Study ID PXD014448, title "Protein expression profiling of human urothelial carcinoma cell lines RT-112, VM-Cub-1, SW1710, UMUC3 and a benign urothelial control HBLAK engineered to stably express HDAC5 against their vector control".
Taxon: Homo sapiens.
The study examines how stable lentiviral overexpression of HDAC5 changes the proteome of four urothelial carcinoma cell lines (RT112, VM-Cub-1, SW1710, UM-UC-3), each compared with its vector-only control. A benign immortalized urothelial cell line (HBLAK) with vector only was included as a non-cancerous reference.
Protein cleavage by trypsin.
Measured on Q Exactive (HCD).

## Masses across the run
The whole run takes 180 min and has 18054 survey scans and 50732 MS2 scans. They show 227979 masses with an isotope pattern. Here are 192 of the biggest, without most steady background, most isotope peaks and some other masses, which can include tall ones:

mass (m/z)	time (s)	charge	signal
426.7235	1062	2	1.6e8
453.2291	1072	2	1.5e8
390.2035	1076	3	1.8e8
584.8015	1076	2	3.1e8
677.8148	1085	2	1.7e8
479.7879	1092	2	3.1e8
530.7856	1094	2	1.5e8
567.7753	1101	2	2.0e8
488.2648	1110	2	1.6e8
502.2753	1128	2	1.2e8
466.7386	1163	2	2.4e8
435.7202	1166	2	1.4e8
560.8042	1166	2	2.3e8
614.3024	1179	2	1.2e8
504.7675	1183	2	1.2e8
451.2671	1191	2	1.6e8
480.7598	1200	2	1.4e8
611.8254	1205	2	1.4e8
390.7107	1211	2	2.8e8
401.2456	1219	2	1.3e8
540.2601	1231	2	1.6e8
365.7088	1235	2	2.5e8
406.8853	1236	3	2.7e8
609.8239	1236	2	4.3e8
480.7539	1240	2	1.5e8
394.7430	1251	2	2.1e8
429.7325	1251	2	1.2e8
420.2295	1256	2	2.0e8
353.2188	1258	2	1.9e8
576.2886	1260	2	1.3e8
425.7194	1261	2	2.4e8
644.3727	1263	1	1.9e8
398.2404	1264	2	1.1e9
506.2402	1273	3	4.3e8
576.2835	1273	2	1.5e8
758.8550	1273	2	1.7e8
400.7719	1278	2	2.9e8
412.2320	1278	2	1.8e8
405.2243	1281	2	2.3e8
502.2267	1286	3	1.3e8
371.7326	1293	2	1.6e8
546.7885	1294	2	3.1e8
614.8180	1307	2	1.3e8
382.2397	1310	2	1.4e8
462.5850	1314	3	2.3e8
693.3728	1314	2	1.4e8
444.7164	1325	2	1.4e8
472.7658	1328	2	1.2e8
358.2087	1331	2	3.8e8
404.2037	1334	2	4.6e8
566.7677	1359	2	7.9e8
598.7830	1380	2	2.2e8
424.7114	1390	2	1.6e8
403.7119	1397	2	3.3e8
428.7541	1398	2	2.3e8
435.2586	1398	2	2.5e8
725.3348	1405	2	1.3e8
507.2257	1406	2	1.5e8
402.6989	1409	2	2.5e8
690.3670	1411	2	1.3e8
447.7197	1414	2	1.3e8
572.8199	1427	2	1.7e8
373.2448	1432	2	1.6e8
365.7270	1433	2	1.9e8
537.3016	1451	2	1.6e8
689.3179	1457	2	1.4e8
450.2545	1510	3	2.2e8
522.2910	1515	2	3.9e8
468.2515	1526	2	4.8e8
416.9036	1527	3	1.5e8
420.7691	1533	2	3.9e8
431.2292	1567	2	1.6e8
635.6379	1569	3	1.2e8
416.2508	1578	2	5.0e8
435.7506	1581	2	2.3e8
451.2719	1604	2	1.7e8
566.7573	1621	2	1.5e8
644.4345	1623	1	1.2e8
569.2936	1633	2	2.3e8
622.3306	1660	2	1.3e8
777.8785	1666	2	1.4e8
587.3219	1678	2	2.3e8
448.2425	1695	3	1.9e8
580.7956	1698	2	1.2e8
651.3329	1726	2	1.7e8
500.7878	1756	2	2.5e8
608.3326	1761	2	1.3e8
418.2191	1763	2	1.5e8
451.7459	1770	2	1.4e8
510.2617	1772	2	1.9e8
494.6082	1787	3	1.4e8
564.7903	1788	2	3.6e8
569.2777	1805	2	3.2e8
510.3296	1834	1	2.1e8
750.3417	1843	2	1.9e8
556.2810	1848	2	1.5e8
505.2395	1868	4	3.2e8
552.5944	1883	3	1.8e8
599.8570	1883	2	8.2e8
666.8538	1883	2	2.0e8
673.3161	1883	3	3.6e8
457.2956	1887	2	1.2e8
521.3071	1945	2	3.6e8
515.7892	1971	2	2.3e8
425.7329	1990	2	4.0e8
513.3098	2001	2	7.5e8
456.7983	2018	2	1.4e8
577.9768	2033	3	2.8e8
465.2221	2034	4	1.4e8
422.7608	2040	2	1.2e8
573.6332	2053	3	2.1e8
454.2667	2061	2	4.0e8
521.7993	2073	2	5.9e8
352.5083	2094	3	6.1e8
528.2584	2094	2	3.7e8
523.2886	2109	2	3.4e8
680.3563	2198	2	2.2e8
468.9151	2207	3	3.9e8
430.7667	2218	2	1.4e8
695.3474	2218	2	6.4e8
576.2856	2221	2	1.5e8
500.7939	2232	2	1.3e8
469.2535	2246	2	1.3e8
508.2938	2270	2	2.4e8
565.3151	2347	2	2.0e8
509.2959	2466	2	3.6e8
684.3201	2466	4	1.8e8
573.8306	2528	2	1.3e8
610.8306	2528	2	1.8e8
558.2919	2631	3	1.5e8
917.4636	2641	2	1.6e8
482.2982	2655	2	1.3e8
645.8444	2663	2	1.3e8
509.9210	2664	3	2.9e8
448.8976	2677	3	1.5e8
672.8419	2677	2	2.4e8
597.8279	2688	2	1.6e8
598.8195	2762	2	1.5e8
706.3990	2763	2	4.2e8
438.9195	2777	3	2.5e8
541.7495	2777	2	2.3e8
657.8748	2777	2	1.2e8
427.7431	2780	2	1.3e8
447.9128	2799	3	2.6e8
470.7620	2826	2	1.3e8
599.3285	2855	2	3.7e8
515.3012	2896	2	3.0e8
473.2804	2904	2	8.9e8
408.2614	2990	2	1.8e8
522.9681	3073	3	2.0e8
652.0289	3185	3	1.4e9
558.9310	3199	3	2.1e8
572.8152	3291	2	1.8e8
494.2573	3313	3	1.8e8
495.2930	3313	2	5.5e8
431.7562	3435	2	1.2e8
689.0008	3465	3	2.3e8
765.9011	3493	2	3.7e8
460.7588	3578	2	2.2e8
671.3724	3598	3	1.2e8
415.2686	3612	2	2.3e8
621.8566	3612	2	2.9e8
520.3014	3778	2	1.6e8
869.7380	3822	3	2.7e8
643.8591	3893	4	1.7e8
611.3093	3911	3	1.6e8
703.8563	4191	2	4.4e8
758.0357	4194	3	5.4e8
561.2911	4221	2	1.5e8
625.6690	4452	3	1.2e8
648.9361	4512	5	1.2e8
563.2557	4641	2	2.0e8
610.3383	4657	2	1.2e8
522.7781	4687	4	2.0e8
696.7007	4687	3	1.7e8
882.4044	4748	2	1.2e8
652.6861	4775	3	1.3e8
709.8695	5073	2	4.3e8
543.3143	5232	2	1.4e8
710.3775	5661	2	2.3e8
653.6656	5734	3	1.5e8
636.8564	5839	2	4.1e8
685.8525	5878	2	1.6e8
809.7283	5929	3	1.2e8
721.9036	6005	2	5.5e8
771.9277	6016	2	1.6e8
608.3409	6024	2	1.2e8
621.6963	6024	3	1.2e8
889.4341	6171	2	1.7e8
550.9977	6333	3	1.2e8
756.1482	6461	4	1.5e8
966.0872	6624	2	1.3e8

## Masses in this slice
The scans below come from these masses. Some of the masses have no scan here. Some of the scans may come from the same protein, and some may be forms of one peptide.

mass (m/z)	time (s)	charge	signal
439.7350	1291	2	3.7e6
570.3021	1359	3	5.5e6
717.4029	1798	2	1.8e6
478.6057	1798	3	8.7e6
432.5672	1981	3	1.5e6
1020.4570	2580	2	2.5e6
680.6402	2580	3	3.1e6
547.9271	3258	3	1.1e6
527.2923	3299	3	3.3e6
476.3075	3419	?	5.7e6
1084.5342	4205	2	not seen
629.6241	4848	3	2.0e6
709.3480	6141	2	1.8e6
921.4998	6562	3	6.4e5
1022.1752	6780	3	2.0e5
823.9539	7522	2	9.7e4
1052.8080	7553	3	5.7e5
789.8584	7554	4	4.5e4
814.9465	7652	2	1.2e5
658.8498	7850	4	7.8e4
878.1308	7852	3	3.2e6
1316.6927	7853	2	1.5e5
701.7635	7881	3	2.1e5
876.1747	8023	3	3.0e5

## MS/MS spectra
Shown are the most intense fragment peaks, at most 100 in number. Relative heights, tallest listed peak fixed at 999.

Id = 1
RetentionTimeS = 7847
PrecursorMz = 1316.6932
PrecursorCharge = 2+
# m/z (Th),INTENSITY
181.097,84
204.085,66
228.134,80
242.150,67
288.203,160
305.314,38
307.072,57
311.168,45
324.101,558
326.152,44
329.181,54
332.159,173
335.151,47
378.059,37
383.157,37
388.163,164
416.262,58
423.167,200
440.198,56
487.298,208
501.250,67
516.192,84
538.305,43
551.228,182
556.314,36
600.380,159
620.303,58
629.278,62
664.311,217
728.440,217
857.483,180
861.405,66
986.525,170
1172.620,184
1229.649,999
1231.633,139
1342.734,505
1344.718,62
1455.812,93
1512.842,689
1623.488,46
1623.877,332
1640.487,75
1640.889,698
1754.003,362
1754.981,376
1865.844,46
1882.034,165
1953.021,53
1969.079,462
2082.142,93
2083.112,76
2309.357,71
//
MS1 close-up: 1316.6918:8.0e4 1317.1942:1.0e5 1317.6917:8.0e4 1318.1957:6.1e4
First choice: YC(cam)VQLSQIQGLIGSVEEQLAQLR
Confidence: confident
Protein: Keratin, type I cytoskeletal 17 (KRT17, Q04695) (or a close relative), a common contaminant
Assignments:
y2	288.203
y3	416.262
y4	487.298
y5	600.380
y6	728.440
y7	857.483
y8	986.525
y10	1172.620
y11	1229.649
y12	1342.734
y13	1455.812
y14	1512.842
y15	1640.889
y17	1882.034
y18	1969.079
y19	2082.142
b2	324.101
b3	423.167
b4	551.228
b5	664.311
y15-NH3	1623.877
internal VQ	228.134
internal QL	242.150
internal QLS-H2O	311.168
internal QLS	329.181
internal C(cam)VQ	388.163
internal C(cam)VQL	501.250

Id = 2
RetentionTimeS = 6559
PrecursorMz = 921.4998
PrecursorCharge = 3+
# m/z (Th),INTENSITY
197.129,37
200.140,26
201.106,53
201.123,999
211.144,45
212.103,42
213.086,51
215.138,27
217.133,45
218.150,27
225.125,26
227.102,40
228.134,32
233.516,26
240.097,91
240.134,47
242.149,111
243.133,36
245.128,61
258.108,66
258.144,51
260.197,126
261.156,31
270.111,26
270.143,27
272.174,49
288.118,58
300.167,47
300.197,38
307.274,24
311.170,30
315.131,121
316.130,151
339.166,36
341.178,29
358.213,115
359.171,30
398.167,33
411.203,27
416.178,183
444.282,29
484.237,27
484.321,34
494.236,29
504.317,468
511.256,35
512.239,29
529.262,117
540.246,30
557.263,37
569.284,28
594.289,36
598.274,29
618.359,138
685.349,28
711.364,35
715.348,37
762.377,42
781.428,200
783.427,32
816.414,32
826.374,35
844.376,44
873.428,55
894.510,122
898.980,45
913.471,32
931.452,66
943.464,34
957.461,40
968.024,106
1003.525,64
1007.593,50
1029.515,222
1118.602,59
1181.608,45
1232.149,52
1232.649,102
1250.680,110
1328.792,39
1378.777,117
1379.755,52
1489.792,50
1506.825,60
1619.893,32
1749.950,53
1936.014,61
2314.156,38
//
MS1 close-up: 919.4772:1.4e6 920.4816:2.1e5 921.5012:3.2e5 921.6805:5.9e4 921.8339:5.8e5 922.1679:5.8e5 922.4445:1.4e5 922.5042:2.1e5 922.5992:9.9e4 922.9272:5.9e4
First choice: TVVTGEQIWEIQKDQLLYNPFLK
Confidence: confident
Protein: Polypeptide N-acetylgalactosaminyltransferase 3 (GALNT3, Q14435)
Assignments:
y2	260.197
y4	504.317
y5	618.359
y6	781.428
y7	894.510
y8	1007.593
y10	1250.680
y11	1378.777
y12	1506.825
y13	1619.893
y15^2+	968.024
y19^2+	1181.608
y20^2+	1232.149
b2	201.123
b3	300.197
y10-H2O	1232.649
y12-NH3	1489.792
b6-H2O	569.284
internal NP	212.103
internal EI-CO	215.138
internal PF-CO	217.133
internal EI-H2O	225.125
internal EQ-H2O	240.097
internal VTG-H2O	240.134
internal QI	242.149
internal EI	243.133
internal PF	245.128
internal EQ	258.108
internal VTG	258.144
internal TGE	288.118
internal GEQ	315.131
internal WE	316.130
internal PFL	358.213
internal NPF	359.171
internal TGEQ	416.178

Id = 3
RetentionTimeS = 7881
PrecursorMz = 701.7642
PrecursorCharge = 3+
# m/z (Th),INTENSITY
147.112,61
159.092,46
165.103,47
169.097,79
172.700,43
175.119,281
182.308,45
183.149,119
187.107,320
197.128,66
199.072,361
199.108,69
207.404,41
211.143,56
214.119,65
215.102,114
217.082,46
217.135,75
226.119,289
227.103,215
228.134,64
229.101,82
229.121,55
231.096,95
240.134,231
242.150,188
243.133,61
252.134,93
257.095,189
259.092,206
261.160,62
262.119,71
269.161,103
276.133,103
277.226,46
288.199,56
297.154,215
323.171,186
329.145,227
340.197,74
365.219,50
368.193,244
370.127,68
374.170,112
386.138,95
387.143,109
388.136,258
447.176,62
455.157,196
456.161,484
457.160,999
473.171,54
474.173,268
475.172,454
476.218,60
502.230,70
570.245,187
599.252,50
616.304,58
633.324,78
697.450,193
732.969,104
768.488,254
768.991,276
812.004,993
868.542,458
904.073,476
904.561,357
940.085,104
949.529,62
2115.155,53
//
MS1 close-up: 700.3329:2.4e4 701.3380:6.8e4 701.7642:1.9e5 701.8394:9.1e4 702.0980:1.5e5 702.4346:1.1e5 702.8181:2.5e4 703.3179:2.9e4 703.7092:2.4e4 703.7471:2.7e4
First choice: AGPAALSAAAAAALAAALLLLRR
Confidence: fairly confident
Protein: Isoform 3 of Protein HTATIP2 (HTATIP2, Q9BUP3-3)
Assignments:
y1	175.119
y14^2+	697.450
y15^2+	732.969
y16^2+	768.488
y17^2+	812.004
y18^2+	868.542
y19^2+	904.073
b3	226.119
b4	297.154
b5	368.193
a4	269.161
a5	340.197
internal AAA	214.119
internal PAA	240.134
y16^2+ M+1	768.991

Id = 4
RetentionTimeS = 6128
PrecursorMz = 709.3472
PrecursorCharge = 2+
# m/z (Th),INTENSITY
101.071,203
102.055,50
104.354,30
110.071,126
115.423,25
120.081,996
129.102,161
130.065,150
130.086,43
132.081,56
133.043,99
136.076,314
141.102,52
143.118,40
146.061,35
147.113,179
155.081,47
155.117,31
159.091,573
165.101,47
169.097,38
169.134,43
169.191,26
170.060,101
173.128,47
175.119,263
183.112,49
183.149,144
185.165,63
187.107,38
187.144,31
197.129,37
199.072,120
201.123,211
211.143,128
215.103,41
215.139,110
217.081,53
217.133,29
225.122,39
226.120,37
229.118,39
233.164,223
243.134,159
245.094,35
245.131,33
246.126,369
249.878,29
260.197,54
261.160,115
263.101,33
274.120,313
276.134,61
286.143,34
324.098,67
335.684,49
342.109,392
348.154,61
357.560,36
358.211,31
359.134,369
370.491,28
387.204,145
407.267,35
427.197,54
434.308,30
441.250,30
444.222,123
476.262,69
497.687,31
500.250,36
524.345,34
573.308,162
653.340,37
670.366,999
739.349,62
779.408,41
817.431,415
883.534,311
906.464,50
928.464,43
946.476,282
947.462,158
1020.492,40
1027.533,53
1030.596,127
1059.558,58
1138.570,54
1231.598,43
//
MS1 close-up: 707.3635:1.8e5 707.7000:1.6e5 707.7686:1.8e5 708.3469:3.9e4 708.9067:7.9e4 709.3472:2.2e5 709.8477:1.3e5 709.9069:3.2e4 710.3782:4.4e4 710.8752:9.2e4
First choice: WGDIEFPPPFGR
Confidence: confident
Protein: ATP-citrate synthase (ACLY, P53396)
Assignments:
y1	175.119
y4	476.262
y5	573.308
y6	670.366
y6^2+	335.684
y7	817.431
y8	946.476
y9	1059.558
y11	1231.598
b3	359.134
y6-NH3	653.340
y8-H2O	928.464
imm E	102.055
imm F	120.081
imm W	159.091

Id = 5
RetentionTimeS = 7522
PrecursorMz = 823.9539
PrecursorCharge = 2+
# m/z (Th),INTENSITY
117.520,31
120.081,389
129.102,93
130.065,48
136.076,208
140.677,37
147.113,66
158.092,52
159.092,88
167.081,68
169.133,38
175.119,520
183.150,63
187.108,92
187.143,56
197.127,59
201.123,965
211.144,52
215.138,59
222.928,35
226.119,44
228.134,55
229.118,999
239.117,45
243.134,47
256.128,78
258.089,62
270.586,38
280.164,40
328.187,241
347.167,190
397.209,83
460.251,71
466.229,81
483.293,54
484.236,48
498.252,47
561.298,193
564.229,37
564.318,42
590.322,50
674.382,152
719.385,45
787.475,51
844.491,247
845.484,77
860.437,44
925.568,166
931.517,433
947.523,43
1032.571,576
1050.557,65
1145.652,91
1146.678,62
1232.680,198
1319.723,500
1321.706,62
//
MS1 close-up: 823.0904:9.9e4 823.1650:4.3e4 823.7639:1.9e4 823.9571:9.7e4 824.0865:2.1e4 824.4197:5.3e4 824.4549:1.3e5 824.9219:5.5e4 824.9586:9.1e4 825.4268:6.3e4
First choice: DLVSSLTSGLLTIGDR
Confidence: confident
Protein: ATP-citrate synthase (ACLY, P53396)
Assignments:
y1	175.119
y3	347.167
y4	460.251
y5	561.298
y6	674.382
y7	787.475
y8	844.491
y9	931.517
y10	1032.571
y11	1145.652
y12	1232.680
y13	1319.723
b2	229.118
b3	328.187
b9	860.437
y1-NH3	158.092
y11-H2O^2+	564.318
b4-H2O	397.209
b5-H2O	484.236
a2	201.123
internal VS	187.108
internal LT-CO	187.143
internal LT-H2O	197.127
internal LT	215.138

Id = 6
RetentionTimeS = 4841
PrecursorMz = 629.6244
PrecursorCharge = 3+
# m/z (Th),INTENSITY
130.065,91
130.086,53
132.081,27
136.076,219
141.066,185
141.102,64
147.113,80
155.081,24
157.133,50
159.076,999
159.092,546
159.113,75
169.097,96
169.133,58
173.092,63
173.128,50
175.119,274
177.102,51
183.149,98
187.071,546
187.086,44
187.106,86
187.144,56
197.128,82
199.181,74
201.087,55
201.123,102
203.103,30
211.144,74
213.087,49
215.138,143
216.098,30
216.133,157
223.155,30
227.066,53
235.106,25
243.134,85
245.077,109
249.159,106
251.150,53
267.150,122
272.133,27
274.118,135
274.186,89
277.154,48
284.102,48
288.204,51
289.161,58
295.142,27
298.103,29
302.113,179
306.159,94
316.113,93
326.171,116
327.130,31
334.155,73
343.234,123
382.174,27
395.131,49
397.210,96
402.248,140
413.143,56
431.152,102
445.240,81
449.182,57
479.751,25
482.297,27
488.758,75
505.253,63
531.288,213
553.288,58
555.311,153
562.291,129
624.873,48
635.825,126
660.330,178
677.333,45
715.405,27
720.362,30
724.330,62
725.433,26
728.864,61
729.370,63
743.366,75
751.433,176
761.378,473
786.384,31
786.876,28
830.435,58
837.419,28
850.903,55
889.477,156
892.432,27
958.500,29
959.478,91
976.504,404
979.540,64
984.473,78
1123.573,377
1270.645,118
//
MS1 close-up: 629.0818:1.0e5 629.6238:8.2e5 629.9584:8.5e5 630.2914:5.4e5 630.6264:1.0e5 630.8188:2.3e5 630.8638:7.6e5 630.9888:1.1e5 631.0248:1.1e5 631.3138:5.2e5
First choice: DAEDWFFSKTEELNR
Confidence: confident
Protein: Keratin, type I cytoskeletal 17 (KRT17, Q04695) (or a close relative), a common contaminant
Assignments:
y1	175.119
y2	289.161
y3	402.248
y4	531.288
y5	660.330
y6	761.378
y7	889.477
y7^2+	445.240
y8	976.504
y8^2+	488.758
y9	1123.573
y9^2+	562.291
y10	1270.645
y10^2+	635.825
y11^2+	728.864
y12^2+	786.384
y13^2+	850.903
b2	187.071
b3	316.113
y2-NH3	272.133
y6-H2O	743.366
y8-H2O	958.500
y8-NH3	959.478
y8-H2O^2+	479.751
y9-H2O^2+	553.288
b3-H2O	298.103
a2	159.076
internal AE-CO	173.092
internal AE	201.087
internal EL-CO	215.138
internal SK	216.133
internal ED-H2O	227.066
internal FS	235.106
internal EL	243.134
internal ED	245.077
internal FF-CO	267.150
internal DW-CO	274.118
internal FF	295.142
internal DW	302.113
internal WF-CO	306.159
internal WF	334.155
internal FFS	382.174
internal DWF	449.182
imm W	159.092
y11^2+ M+1	729.370

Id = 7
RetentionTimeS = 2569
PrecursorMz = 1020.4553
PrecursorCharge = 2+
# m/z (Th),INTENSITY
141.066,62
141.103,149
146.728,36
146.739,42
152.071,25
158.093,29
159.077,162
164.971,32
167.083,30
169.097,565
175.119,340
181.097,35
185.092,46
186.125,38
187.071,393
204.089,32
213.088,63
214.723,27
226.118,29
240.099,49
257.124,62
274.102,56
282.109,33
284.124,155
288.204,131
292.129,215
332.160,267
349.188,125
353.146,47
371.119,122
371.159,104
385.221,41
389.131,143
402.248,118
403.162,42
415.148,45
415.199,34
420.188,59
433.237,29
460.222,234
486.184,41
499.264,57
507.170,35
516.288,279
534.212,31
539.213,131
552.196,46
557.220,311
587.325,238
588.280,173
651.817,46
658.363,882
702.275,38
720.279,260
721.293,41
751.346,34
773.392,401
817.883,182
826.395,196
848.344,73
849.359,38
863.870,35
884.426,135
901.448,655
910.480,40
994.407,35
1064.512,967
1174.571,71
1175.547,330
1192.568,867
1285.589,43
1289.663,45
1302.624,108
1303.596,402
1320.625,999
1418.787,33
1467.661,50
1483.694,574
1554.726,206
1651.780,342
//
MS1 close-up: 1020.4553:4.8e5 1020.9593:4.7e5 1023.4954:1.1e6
First choice: GESDPAYQQYQDAANNLR
Confidence: confident
Protein: Protein disulfide-isomerase A4 (PDIA4, P13667)
Assignments:
y1	175.119
y2	288.204
y3	402.248
y4	516.288
y5	587.325
y6	658.363
y7	773.392
y8	901.448
y9	1064.512
y10	1192.568
y11	1320.625
y12	1483.694
y13	1554.726
y14	1651.780
y14^2+	826.395
b2	187.071
b3	274.102
b4	389.131
b5	486.184
b6	557.220
b7	720.279
b8	848.344
y1-NH3	158.093
y3-NH3	385.221
y4-NH3	499.264
y8-NH3	884.426
y10-H2O	1174.571
y10-NH3	1175.547
y10-NH3^2+	588.280
y11-H2O	1302.624
y11-NH3	1303.596
y11-H2O^2+	651.817
y14-NH3^2+	817.883
b4-H2O	371.119
b6-H2O	539.213
b7-H2O	702.275
a2	159.077
internal PA-CO	141.103
internal PA	169.097
internal DP-CO	185.092
internal DP	213.088
internal QQ	257.124
internal DPA	284.124
internal YQ	292.129
internal PAY	332.160
internal SDPA	371.159
internal YQQ	420.188
internal PAYQ	460.222
internal PAYQQY	751.346

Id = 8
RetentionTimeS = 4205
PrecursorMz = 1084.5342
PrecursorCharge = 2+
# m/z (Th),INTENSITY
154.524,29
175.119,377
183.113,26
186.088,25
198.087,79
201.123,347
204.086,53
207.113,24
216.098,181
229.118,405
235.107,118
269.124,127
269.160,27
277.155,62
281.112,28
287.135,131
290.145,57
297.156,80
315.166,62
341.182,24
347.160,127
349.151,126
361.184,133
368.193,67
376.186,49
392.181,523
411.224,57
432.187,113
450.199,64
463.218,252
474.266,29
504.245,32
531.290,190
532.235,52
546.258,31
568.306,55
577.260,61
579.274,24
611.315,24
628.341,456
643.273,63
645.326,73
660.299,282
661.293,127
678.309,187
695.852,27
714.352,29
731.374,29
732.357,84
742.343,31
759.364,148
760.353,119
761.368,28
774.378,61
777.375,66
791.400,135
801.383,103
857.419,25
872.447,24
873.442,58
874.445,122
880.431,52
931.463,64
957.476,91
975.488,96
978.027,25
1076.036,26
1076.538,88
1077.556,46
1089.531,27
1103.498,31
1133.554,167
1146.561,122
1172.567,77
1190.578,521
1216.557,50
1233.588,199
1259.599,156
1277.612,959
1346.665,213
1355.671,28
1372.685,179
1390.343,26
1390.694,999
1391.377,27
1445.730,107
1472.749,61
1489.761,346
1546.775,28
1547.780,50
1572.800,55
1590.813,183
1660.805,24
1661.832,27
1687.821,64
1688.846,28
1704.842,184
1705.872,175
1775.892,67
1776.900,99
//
First choice: LDFSDTVMQ(deam)QKLDDIKDR
Confidence: tentative
Other candidates: LDFSDTMVQ(deam)QKLDDIKDR [doubtful]; LDFSDTMVQQ(deam)KLDDIKDR [doubtful]
Assignments, assuming the first:
y1	175.119
y2	290.145
y11	1390.694
y11^2+	695.852
y12	1489.761
y13	1590.813
b2	229.118
b3	376.186
b4	463.218
y5-H2O	628.341
y11-H2O	1372.685
y12-NH3	1472.749
y13-H2O	1572.800
y14-H2O	1687.821
b7-H2O	760.353
a2	201.123

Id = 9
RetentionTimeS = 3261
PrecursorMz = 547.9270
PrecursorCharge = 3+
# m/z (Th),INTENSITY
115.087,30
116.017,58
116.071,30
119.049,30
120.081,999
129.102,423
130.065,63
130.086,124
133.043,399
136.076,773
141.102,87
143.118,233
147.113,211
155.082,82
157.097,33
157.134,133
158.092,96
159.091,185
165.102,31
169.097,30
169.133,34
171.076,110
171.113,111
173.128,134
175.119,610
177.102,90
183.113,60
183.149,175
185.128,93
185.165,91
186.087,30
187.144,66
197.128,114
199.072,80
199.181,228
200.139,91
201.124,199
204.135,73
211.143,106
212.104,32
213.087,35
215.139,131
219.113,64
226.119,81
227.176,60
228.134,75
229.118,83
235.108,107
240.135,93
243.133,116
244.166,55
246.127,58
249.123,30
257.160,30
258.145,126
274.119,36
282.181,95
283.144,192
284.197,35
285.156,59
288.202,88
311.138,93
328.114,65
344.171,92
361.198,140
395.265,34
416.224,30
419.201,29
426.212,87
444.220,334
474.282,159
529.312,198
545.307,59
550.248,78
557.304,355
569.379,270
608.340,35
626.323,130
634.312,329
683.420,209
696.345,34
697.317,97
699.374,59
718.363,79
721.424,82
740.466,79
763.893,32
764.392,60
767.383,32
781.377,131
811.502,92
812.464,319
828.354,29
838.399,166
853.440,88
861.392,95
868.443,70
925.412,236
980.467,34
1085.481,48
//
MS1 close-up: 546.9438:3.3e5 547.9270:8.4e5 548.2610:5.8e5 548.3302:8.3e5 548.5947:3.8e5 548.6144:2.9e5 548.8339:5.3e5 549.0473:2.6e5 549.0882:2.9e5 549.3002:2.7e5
First choice: RGETLC(cam)SGFC(cam)LWR
Confidence: confident
Protein: Acyl-coenzyme A thioesterase 11 (ACOT11, Q8WXI4)
Assignments:
y1	175.119
y2	361.198
y3	474.282
y4	634.312
y5	781.377
y6	838.399
b4	444.220
b5	557.304
b8	861.392
y1-NH3	158.092
y2-NH3	344.171
b4-H2O	426.212
a4	416.224
a5	529.312
imm F	120.081
imm C(cam)	133.043
imm W	159.091

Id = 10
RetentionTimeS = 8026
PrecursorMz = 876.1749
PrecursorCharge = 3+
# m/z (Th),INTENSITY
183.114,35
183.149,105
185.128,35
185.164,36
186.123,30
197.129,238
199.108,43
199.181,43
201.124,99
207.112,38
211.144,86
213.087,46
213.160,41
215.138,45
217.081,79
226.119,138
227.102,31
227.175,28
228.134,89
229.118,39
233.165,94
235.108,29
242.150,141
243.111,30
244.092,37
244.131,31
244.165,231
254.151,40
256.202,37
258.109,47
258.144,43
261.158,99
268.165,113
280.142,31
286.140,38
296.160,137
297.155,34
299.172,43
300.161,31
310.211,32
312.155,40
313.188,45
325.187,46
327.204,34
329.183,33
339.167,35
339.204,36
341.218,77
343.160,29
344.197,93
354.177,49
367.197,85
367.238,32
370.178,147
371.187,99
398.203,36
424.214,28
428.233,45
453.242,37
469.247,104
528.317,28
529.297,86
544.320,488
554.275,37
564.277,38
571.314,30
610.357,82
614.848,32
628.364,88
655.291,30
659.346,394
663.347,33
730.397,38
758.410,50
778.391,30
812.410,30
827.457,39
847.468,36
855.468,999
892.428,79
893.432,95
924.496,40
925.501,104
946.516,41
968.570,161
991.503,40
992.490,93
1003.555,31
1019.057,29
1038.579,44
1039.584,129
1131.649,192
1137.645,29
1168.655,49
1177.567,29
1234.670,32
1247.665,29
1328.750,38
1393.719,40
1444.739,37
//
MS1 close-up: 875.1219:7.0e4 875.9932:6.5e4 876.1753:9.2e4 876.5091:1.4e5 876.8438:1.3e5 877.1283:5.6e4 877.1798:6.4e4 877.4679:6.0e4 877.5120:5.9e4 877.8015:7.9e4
First choice: SGLTGLVIGGLYPVFLAIPVN(deam)GGLAAR
Confidence: fairly confident
Protein: Transmembrane protein 126A (TMEM126A, Q9H061)
Assignments:
y6	544.320
y7	659.346
y8	758.410
y9	855.468
y9^2+	428.233
y11	1039.584
b3	258.144
b6	529.297
b7	628.364
b11	968.570
b12	1131.649
y3-NH3	300.161
b5-H2O	398.203
b7-H2O	610.357
internal IGG	228.134
internal GLA	242.150
internal GGLA	299.172
internal IPV	310.211
internal PVN(deam)	312.155
internal GLAA	313.188
internal VIGG	327.204
internal GLTG	329.183
internal IGGL	341.218
internal N(deam)GGL	343.160
internal PVF	344.197
internal PVFLA	528.317

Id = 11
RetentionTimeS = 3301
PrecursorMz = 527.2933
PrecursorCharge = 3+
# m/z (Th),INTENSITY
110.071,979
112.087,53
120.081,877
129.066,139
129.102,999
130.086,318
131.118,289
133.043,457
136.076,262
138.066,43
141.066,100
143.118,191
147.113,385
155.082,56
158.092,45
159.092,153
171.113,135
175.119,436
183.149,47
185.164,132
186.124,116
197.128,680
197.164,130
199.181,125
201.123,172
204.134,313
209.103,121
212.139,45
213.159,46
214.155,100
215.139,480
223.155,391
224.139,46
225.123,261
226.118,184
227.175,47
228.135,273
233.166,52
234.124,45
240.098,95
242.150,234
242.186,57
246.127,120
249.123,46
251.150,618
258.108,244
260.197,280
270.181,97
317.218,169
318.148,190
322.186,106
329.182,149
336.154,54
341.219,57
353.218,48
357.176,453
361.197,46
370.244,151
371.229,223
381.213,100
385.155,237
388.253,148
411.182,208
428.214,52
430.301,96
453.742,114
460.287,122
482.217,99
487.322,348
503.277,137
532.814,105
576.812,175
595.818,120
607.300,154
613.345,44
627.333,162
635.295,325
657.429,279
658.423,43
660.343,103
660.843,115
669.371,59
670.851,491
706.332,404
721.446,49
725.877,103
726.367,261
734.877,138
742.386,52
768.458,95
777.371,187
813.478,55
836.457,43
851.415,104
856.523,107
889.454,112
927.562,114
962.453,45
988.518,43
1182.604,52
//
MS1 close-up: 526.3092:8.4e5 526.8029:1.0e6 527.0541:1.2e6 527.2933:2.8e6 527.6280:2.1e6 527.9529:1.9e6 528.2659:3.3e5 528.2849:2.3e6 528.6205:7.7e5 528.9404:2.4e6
First choice: ELC(cam)LHAAQGLVQLK
Confidence: confident
Protein: Polypeptide N-acetylgalactosaminyltransferase 3 (GALNT3, Q14435)
Assignments:
y1	147.113
y2	260.197
y3	388.253
y4	487.322
y6	657.429
y8	856.523
y9	927.562
y10^2+	532.814
y12^2+	669.371
b12^2+	660.843
y1-H2O	129.102
y1-NH3	130.086
y2-H2O	242.186
y3-H2O	370.244
y3-NH3	371.229
y7-NH3	768.458
b2-H2O	225.123
b3-H2O	385.155
b5-H2O	635.295
b6-H2O	706.332
b7-H2O	777.371
b9-H2O	962.453
b9-NH3^2+	482.217
a2	215.139
internal GLV	270.181
internal LHA	322.186
internal LVQ	341.219
internal C(cam)LH	411.182
imm H	110.071
imm C(cam)	133.043

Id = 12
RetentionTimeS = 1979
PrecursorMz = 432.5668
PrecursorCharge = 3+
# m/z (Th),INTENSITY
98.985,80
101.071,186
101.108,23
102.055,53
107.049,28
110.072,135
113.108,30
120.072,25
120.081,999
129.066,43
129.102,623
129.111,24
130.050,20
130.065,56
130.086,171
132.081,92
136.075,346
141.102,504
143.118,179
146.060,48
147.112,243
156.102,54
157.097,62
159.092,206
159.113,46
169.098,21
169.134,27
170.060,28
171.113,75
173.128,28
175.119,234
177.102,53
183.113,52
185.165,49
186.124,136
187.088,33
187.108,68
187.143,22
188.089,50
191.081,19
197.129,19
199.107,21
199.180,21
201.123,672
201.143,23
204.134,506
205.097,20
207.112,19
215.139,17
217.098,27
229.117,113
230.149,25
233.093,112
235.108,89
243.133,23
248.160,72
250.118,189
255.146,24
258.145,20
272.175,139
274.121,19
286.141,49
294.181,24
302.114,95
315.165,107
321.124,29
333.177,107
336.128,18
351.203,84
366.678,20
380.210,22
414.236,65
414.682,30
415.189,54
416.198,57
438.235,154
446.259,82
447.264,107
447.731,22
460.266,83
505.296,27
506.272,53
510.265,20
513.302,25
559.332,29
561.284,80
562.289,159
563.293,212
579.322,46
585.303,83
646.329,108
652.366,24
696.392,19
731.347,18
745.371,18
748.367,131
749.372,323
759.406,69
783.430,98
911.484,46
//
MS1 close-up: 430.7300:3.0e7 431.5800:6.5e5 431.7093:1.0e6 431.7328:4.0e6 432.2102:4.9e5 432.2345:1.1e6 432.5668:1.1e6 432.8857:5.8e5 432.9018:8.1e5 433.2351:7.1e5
First choice: DIGVQSHVWVR
Confidence: confident
Protein: Diacylglycerol kinase alpha (DGKA, P23743)
Assignments:
y1	175.119
y3	460.266
y4	559.332
y5	696.392
y6	783.430
y7	911.484
b2	229.117
b3	286.141
b10^2+	561.284
y7-NH3^2+	447.731
a2	201.123
a3	258.145
imm Q	101.071
imm H	110.072
imm R	129.111
imm W	159.092
Probably co-isolated: GKLDVQFSGLTK, charge 3, m/z 431.58; its peaks: y1 147.112, b2 186.124, y2 248.160, b4 414.236, y5 505.296, b5 513.302, y6 652.366

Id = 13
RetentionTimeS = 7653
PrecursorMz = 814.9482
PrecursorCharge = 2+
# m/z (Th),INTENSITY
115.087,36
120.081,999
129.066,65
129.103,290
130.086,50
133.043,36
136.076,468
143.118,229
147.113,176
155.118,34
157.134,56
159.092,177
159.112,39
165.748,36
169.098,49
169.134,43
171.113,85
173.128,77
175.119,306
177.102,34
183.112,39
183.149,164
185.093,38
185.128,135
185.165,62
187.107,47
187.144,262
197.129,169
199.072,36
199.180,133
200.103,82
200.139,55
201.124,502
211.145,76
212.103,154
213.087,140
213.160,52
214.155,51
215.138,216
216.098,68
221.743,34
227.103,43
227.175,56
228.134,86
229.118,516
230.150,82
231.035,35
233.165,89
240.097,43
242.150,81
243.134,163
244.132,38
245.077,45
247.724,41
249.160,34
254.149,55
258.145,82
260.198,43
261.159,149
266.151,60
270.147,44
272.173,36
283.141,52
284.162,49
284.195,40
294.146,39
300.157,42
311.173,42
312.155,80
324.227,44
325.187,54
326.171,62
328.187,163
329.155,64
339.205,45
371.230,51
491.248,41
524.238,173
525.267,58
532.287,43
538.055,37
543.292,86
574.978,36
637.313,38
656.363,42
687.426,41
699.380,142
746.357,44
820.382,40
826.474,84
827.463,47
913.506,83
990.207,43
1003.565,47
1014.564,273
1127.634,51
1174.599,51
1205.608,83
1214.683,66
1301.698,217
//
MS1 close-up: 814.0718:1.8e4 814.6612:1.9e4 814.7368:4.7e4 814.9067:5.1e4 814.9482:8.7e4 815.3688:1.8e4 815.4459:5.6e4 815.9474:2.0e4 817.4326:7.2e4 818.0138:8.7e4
Against scan 5, the neutral mass is about 18.01 Da lighter. Shared peaks include that scan's b2, b3 and y1. Shifted by that mass: that scan's y3 to 329.155, y5 to 543.292, y6 to 656.363, y8 to 826.474, y9 to 913.506.
First choice: DLVSSLTSGLLTIGD(-h2o)R
Confidence: fairly confident
Protein: ATP-citrate synthase (ACLY, P53396)
Assignments:
y1	175.119
y3	329.155
y5	543.292
y6	656.363
y8	826.474
y9	913.506
y10	1014.564
y11	1127.634
y12	1214.683
y13	1301.698
b2	229.118
b3	328.187
a2	201.124
internal SGL	258.145
internal GLL	284.195
internal SGLL	371.230

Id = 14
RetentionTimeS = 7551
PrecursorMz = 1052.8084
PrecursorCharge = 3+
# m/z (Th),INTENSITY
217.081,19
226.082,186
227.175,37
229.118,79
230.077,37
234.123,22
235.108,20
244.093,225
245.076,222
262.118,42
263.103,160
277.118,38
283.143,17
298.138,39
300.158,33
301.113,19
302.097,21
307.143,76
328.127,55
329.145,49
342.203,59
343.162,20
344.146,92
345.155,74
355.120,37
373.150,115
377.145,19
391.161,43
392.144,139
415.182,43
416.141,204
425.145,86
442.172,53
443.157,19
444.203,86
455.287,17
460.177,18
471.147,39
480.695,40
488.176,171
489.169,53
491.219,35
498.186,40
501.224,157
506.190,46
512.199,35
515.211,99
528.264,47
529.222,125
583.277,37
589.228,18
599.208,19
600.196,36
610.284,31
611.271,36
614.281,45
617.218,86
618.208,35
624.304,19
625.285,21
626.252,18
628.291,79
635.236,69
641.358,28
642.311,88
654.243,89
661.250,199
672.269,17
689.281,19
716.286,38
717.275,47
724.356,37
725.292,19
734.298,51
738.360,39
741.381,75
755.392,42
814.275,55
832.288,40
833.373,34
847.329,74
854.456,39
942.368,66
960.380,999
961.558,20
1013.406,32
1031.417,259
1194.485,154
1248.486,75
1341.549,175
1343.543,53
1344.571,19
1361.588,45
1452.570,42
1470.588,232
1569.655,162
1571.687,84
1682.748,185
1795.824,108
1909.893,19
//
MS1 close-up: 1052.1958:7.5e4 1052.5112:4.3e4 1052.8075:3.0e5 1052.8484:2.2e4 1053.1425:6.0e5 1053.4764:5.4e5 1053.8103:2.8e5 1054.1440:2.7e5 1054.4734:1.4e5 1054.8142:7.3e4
First choice: ENFDEVVNDADIILVEFYAP(ox)WC(cam)GHC(cam)K
Confidence: fairly confident
Protein: Protein disulfide-isomerase A4 (PDIA4, P13667)
Assignments:
y2	307.143
y3	444.203
y4	501.224
y5	661.250
y6	847.329
y7	960.380
y7^2+	480.695
y8	1031.417
y9	1194.485
y10	1341.549
y11	1470.588
y12	1569.655
y13	1682.748
y14	1795.824
b2	244.093
b3	391.161
b4	506.190
b5	635.236
b6	734.298
b7	833.373
b11	1248.486
b12	1361.588
y9-NH3^2+	589.228
y11-H2O	1452.570
b2-H2O	226.082
b3-H2O	373.150
b4-H2O	488.176
b4-NH3	489.169
b5-H2O	617.218
b5-NH3	618.208
b6-H2O	716.286
b6-NH3	717.275
b12-NH3	1344.571
internal DE-CO	217.081
internal II	227.175
internal EV	229.118
internal ND	230.077
internal NF-CO	234.123
internal YA	235.108
internal DE	245.076
internal NF	262.118
internal FD	263.103
internal EF	277.118
internal ADI	300.158
internal NDA	301.113
internal DAD	302.097
internal VND	329.145
internal DII	342.203
internal DEV	344.146
internal C(cam)GH	355.120
internal NFD	377.145
internal FDE	392.144
internal DADI	415.182
internal NDAD	416.141
internal DIIL	455.287
internal P(ox)WC(cam)GH	654.243
internal P(ox)WC(cam)GHC(cam)	814.275

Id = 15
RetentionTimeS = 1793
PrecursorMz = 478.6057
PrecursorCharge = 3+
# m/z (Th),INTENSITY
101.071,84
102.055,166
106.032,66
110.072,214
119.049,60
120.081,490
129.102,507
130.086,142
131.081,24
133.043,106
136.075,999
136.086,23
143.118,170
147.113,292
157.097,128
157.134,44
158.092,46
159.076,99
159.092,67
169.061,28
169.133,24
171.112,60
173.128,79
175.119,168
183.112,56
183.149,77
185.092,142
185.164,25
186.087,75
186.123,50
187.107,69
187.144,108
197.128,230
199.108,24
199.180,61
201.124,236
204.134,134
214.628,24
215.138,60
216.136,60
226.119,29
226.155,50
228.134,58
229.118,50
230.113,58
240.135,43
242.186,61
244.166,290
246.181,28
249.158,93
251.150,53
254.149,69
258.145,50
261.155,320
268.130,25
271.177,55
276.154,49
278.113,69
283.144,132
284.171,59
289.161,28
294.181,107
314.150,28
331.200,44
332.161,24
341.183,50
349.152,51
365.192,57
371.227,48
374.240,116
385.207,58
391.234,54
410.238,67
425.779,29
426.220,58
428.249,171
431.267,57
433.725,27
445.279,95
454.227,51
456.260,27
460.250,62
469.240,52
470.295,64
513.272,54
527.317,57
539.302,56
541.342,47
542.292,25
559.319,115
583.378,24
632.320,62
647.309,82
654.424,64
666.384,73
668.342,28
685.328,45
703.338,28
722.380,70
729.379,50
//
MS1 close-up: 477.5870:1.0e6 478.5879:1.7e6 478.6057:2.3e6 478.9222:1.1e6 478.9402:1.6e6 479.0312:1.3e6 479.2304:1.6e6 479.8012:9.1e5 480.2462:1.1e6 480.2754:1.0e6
First choice: LKEVLEYNAIGGK
Confidence: confident
Protein: Farnesyl pyrophosphate synthase (FDPS, P14324)
Assignments:
y1	147.113
y2	204.134
y3	261.155
y3^2+	131.081
y4	374.240
y5	445.279
y6	559.319
y7	722.380
y8^2+	426.220
b2	242.186
b3	371.227
b4	470.295
b5	583.378
y1-H2O	129.102
y1-NH3	130.086
y2-H2O	186.123
y2-NH3	187.107
y5-NH3	428.249
y5-NH3^2+	214.628
y6-NH3	542.292
internal IGG	228.134
internal YNA	349.152
imm E	102.055
imm Y	136.075

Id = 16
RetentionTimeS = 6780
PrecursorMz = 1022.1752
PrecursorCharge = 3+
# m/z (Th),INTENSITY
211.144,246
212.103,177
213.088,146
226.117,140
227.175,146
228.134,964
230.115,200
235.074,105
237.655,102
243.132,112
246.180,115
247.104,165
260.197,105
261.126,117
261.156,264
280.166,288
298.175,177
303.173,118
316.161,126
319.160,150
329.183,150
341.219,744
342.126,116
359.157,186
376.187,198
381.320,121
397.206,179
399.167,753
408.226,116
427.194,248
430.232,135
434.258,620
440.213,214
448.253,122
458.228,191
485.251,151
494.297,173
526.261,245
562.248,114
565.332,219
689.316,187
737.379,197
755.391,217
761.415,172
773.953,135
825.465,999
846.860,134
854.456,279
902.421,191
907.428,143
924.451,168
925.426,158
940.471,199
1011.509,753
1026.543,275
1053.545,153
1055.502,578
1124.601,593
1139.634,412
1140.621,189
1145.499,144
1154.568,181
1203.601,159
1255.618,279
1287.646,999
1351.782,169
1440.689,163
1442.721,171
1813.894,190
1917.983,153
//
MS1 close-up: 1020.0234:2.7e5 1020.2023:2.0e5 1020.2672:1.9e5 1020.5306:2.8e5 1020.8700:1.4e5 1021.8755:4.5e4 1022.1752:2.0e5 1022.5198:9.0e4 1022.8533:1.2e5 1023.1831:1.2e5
First choice: QTEVPLSVPWDPSNQVYLSYNNVSSLK
Confidence: fairly confident
Protein: Acyl-coenzyme A thioesterase 11 (ACOT11, Q8WXI4)
Assignments:
y2	260.197
y4	434.258
y7	761.415
y9	1011.509
y10	1124.601
y11	1287.646
y22^2+	1255.618
b2	230.115
b3	359.157
b4	458.228
b7	755.391
b8	854.456
b2-H2O	212.103
b2-NH3	213.088
b3-NH3	342.126
b4-H2O	440.213
b7-H2O	737.379
a4	430.232
internal PLS-H2O	280.166
internal PLS	298.175
internal PWD	399.167
internal PSNQ	427.194
internal PLSVP	494.297
internal PSNQV	526.261

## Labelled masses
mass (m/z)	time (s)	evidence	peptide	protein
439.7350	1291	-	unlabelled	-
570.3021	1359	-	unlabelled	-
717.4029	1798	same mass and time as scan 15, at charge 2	LKEVLEYNAIGGK	FDPS
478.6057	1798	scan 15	LKEVLEYNAIGGK	FDPS
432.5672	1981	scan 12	DIGVQSHVWVR	DGKA
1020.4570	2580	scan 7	GESDPAYQQYQDAANNLR	PDIA4
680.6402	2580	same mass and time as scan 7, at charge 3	GESDPAYQQYQDAANNLR	PDIA4
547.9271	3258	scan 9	RGETLC(cam)SGFC(cam)LWR	ACOT11
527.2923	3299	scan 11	ELC(cam)LHAAQGLVQLK	GALNT3
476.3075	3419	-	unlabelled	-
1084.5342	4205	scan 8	LDFSDTVMQ(deam)QKLDDIKDR (only a guess)	-
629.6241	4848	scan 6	DAEDWFFSKTEELNR	KRT17 (or a close relative), a contaminant
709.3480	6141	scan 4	WGDIEFPPPFGR	ACLY
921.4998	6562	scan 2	TVVTGEQIWEIQKDQLLYNPFLK	GALNT3
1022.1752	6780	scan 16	QTEVPLSVPWDPSNQVYLSYNNVSSLK	ACOT11
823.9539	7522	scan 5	DLVSSLTSGLLTIGDR	ACLY
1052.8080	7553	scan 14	ENFDEVVNDADIILVEFYAP(ox)WC(cam)GHC(cam)K	PDIA4
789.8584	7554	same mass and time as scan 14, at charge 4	ENFDEVVNDADIILVEFYAP(ox)WC(cam)GHC(cam)K	PDIA4
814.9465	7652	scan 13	DLVSSLTSGLLTIGD(-h2o)R	ACLY
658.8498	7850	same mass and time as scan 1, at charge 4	YC(cam)VQLSQIQGLIGSVEEQLAQLR	KRT17 (or a close relative), a contaminant
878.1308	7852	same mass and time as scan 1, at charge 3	YC(cam)VQLSQIQGLIGSVEEQLAQLR	KRT17 (or a close relative), a contaminant
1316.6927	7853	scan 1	YC(cam)VQLSQIQGLIGSVEEQLAQLR	KRT17 (or a close relative), a contaminant
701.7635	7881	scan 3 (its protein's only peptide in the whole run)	AGPAALSAAAAAALAAALLLLRR	HTATIP2 (rests on one peptide)
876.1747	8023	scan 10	SGLTGLVIGGLYPVFLAIPVN(deam)GGLAAR	TMEM126A

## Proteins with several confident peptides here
- Scans 1 and 6: 2 peptides of Keratin, type I cytoskeletal 17 (KRT17, Q04695), a common contaminant. These scans cover residues 270-284 and 335-357 of its 432 residues.
- Scans 2 and 11: 2 peptides of Polypeptide N-acetylgalactosaminyltransferase 3 (GALNT3, Q14435). These scans cover residues 559-572 and 581-603 of its 633 residues.
- Scans 4, 5 and 13: 2 peptides of ATP-citrate synthase (ACLY, P53396). These scans cover residues 233-244 and 919-934 of its 1101 residues.
- Scans 7 and 14: 2 peptides of Protein disulfide-isomerase A4 (PDIA4, P13667). These scans cover residues 185-210 and 314-331 of its 645 residues.
- Scans 9 and 16: 2 peptides of Acyl-coenzyme A thioesterase 11 (ACOT11, Q8WXI4). These scans cover residues 370-396 and 524-536 of its 607 residues.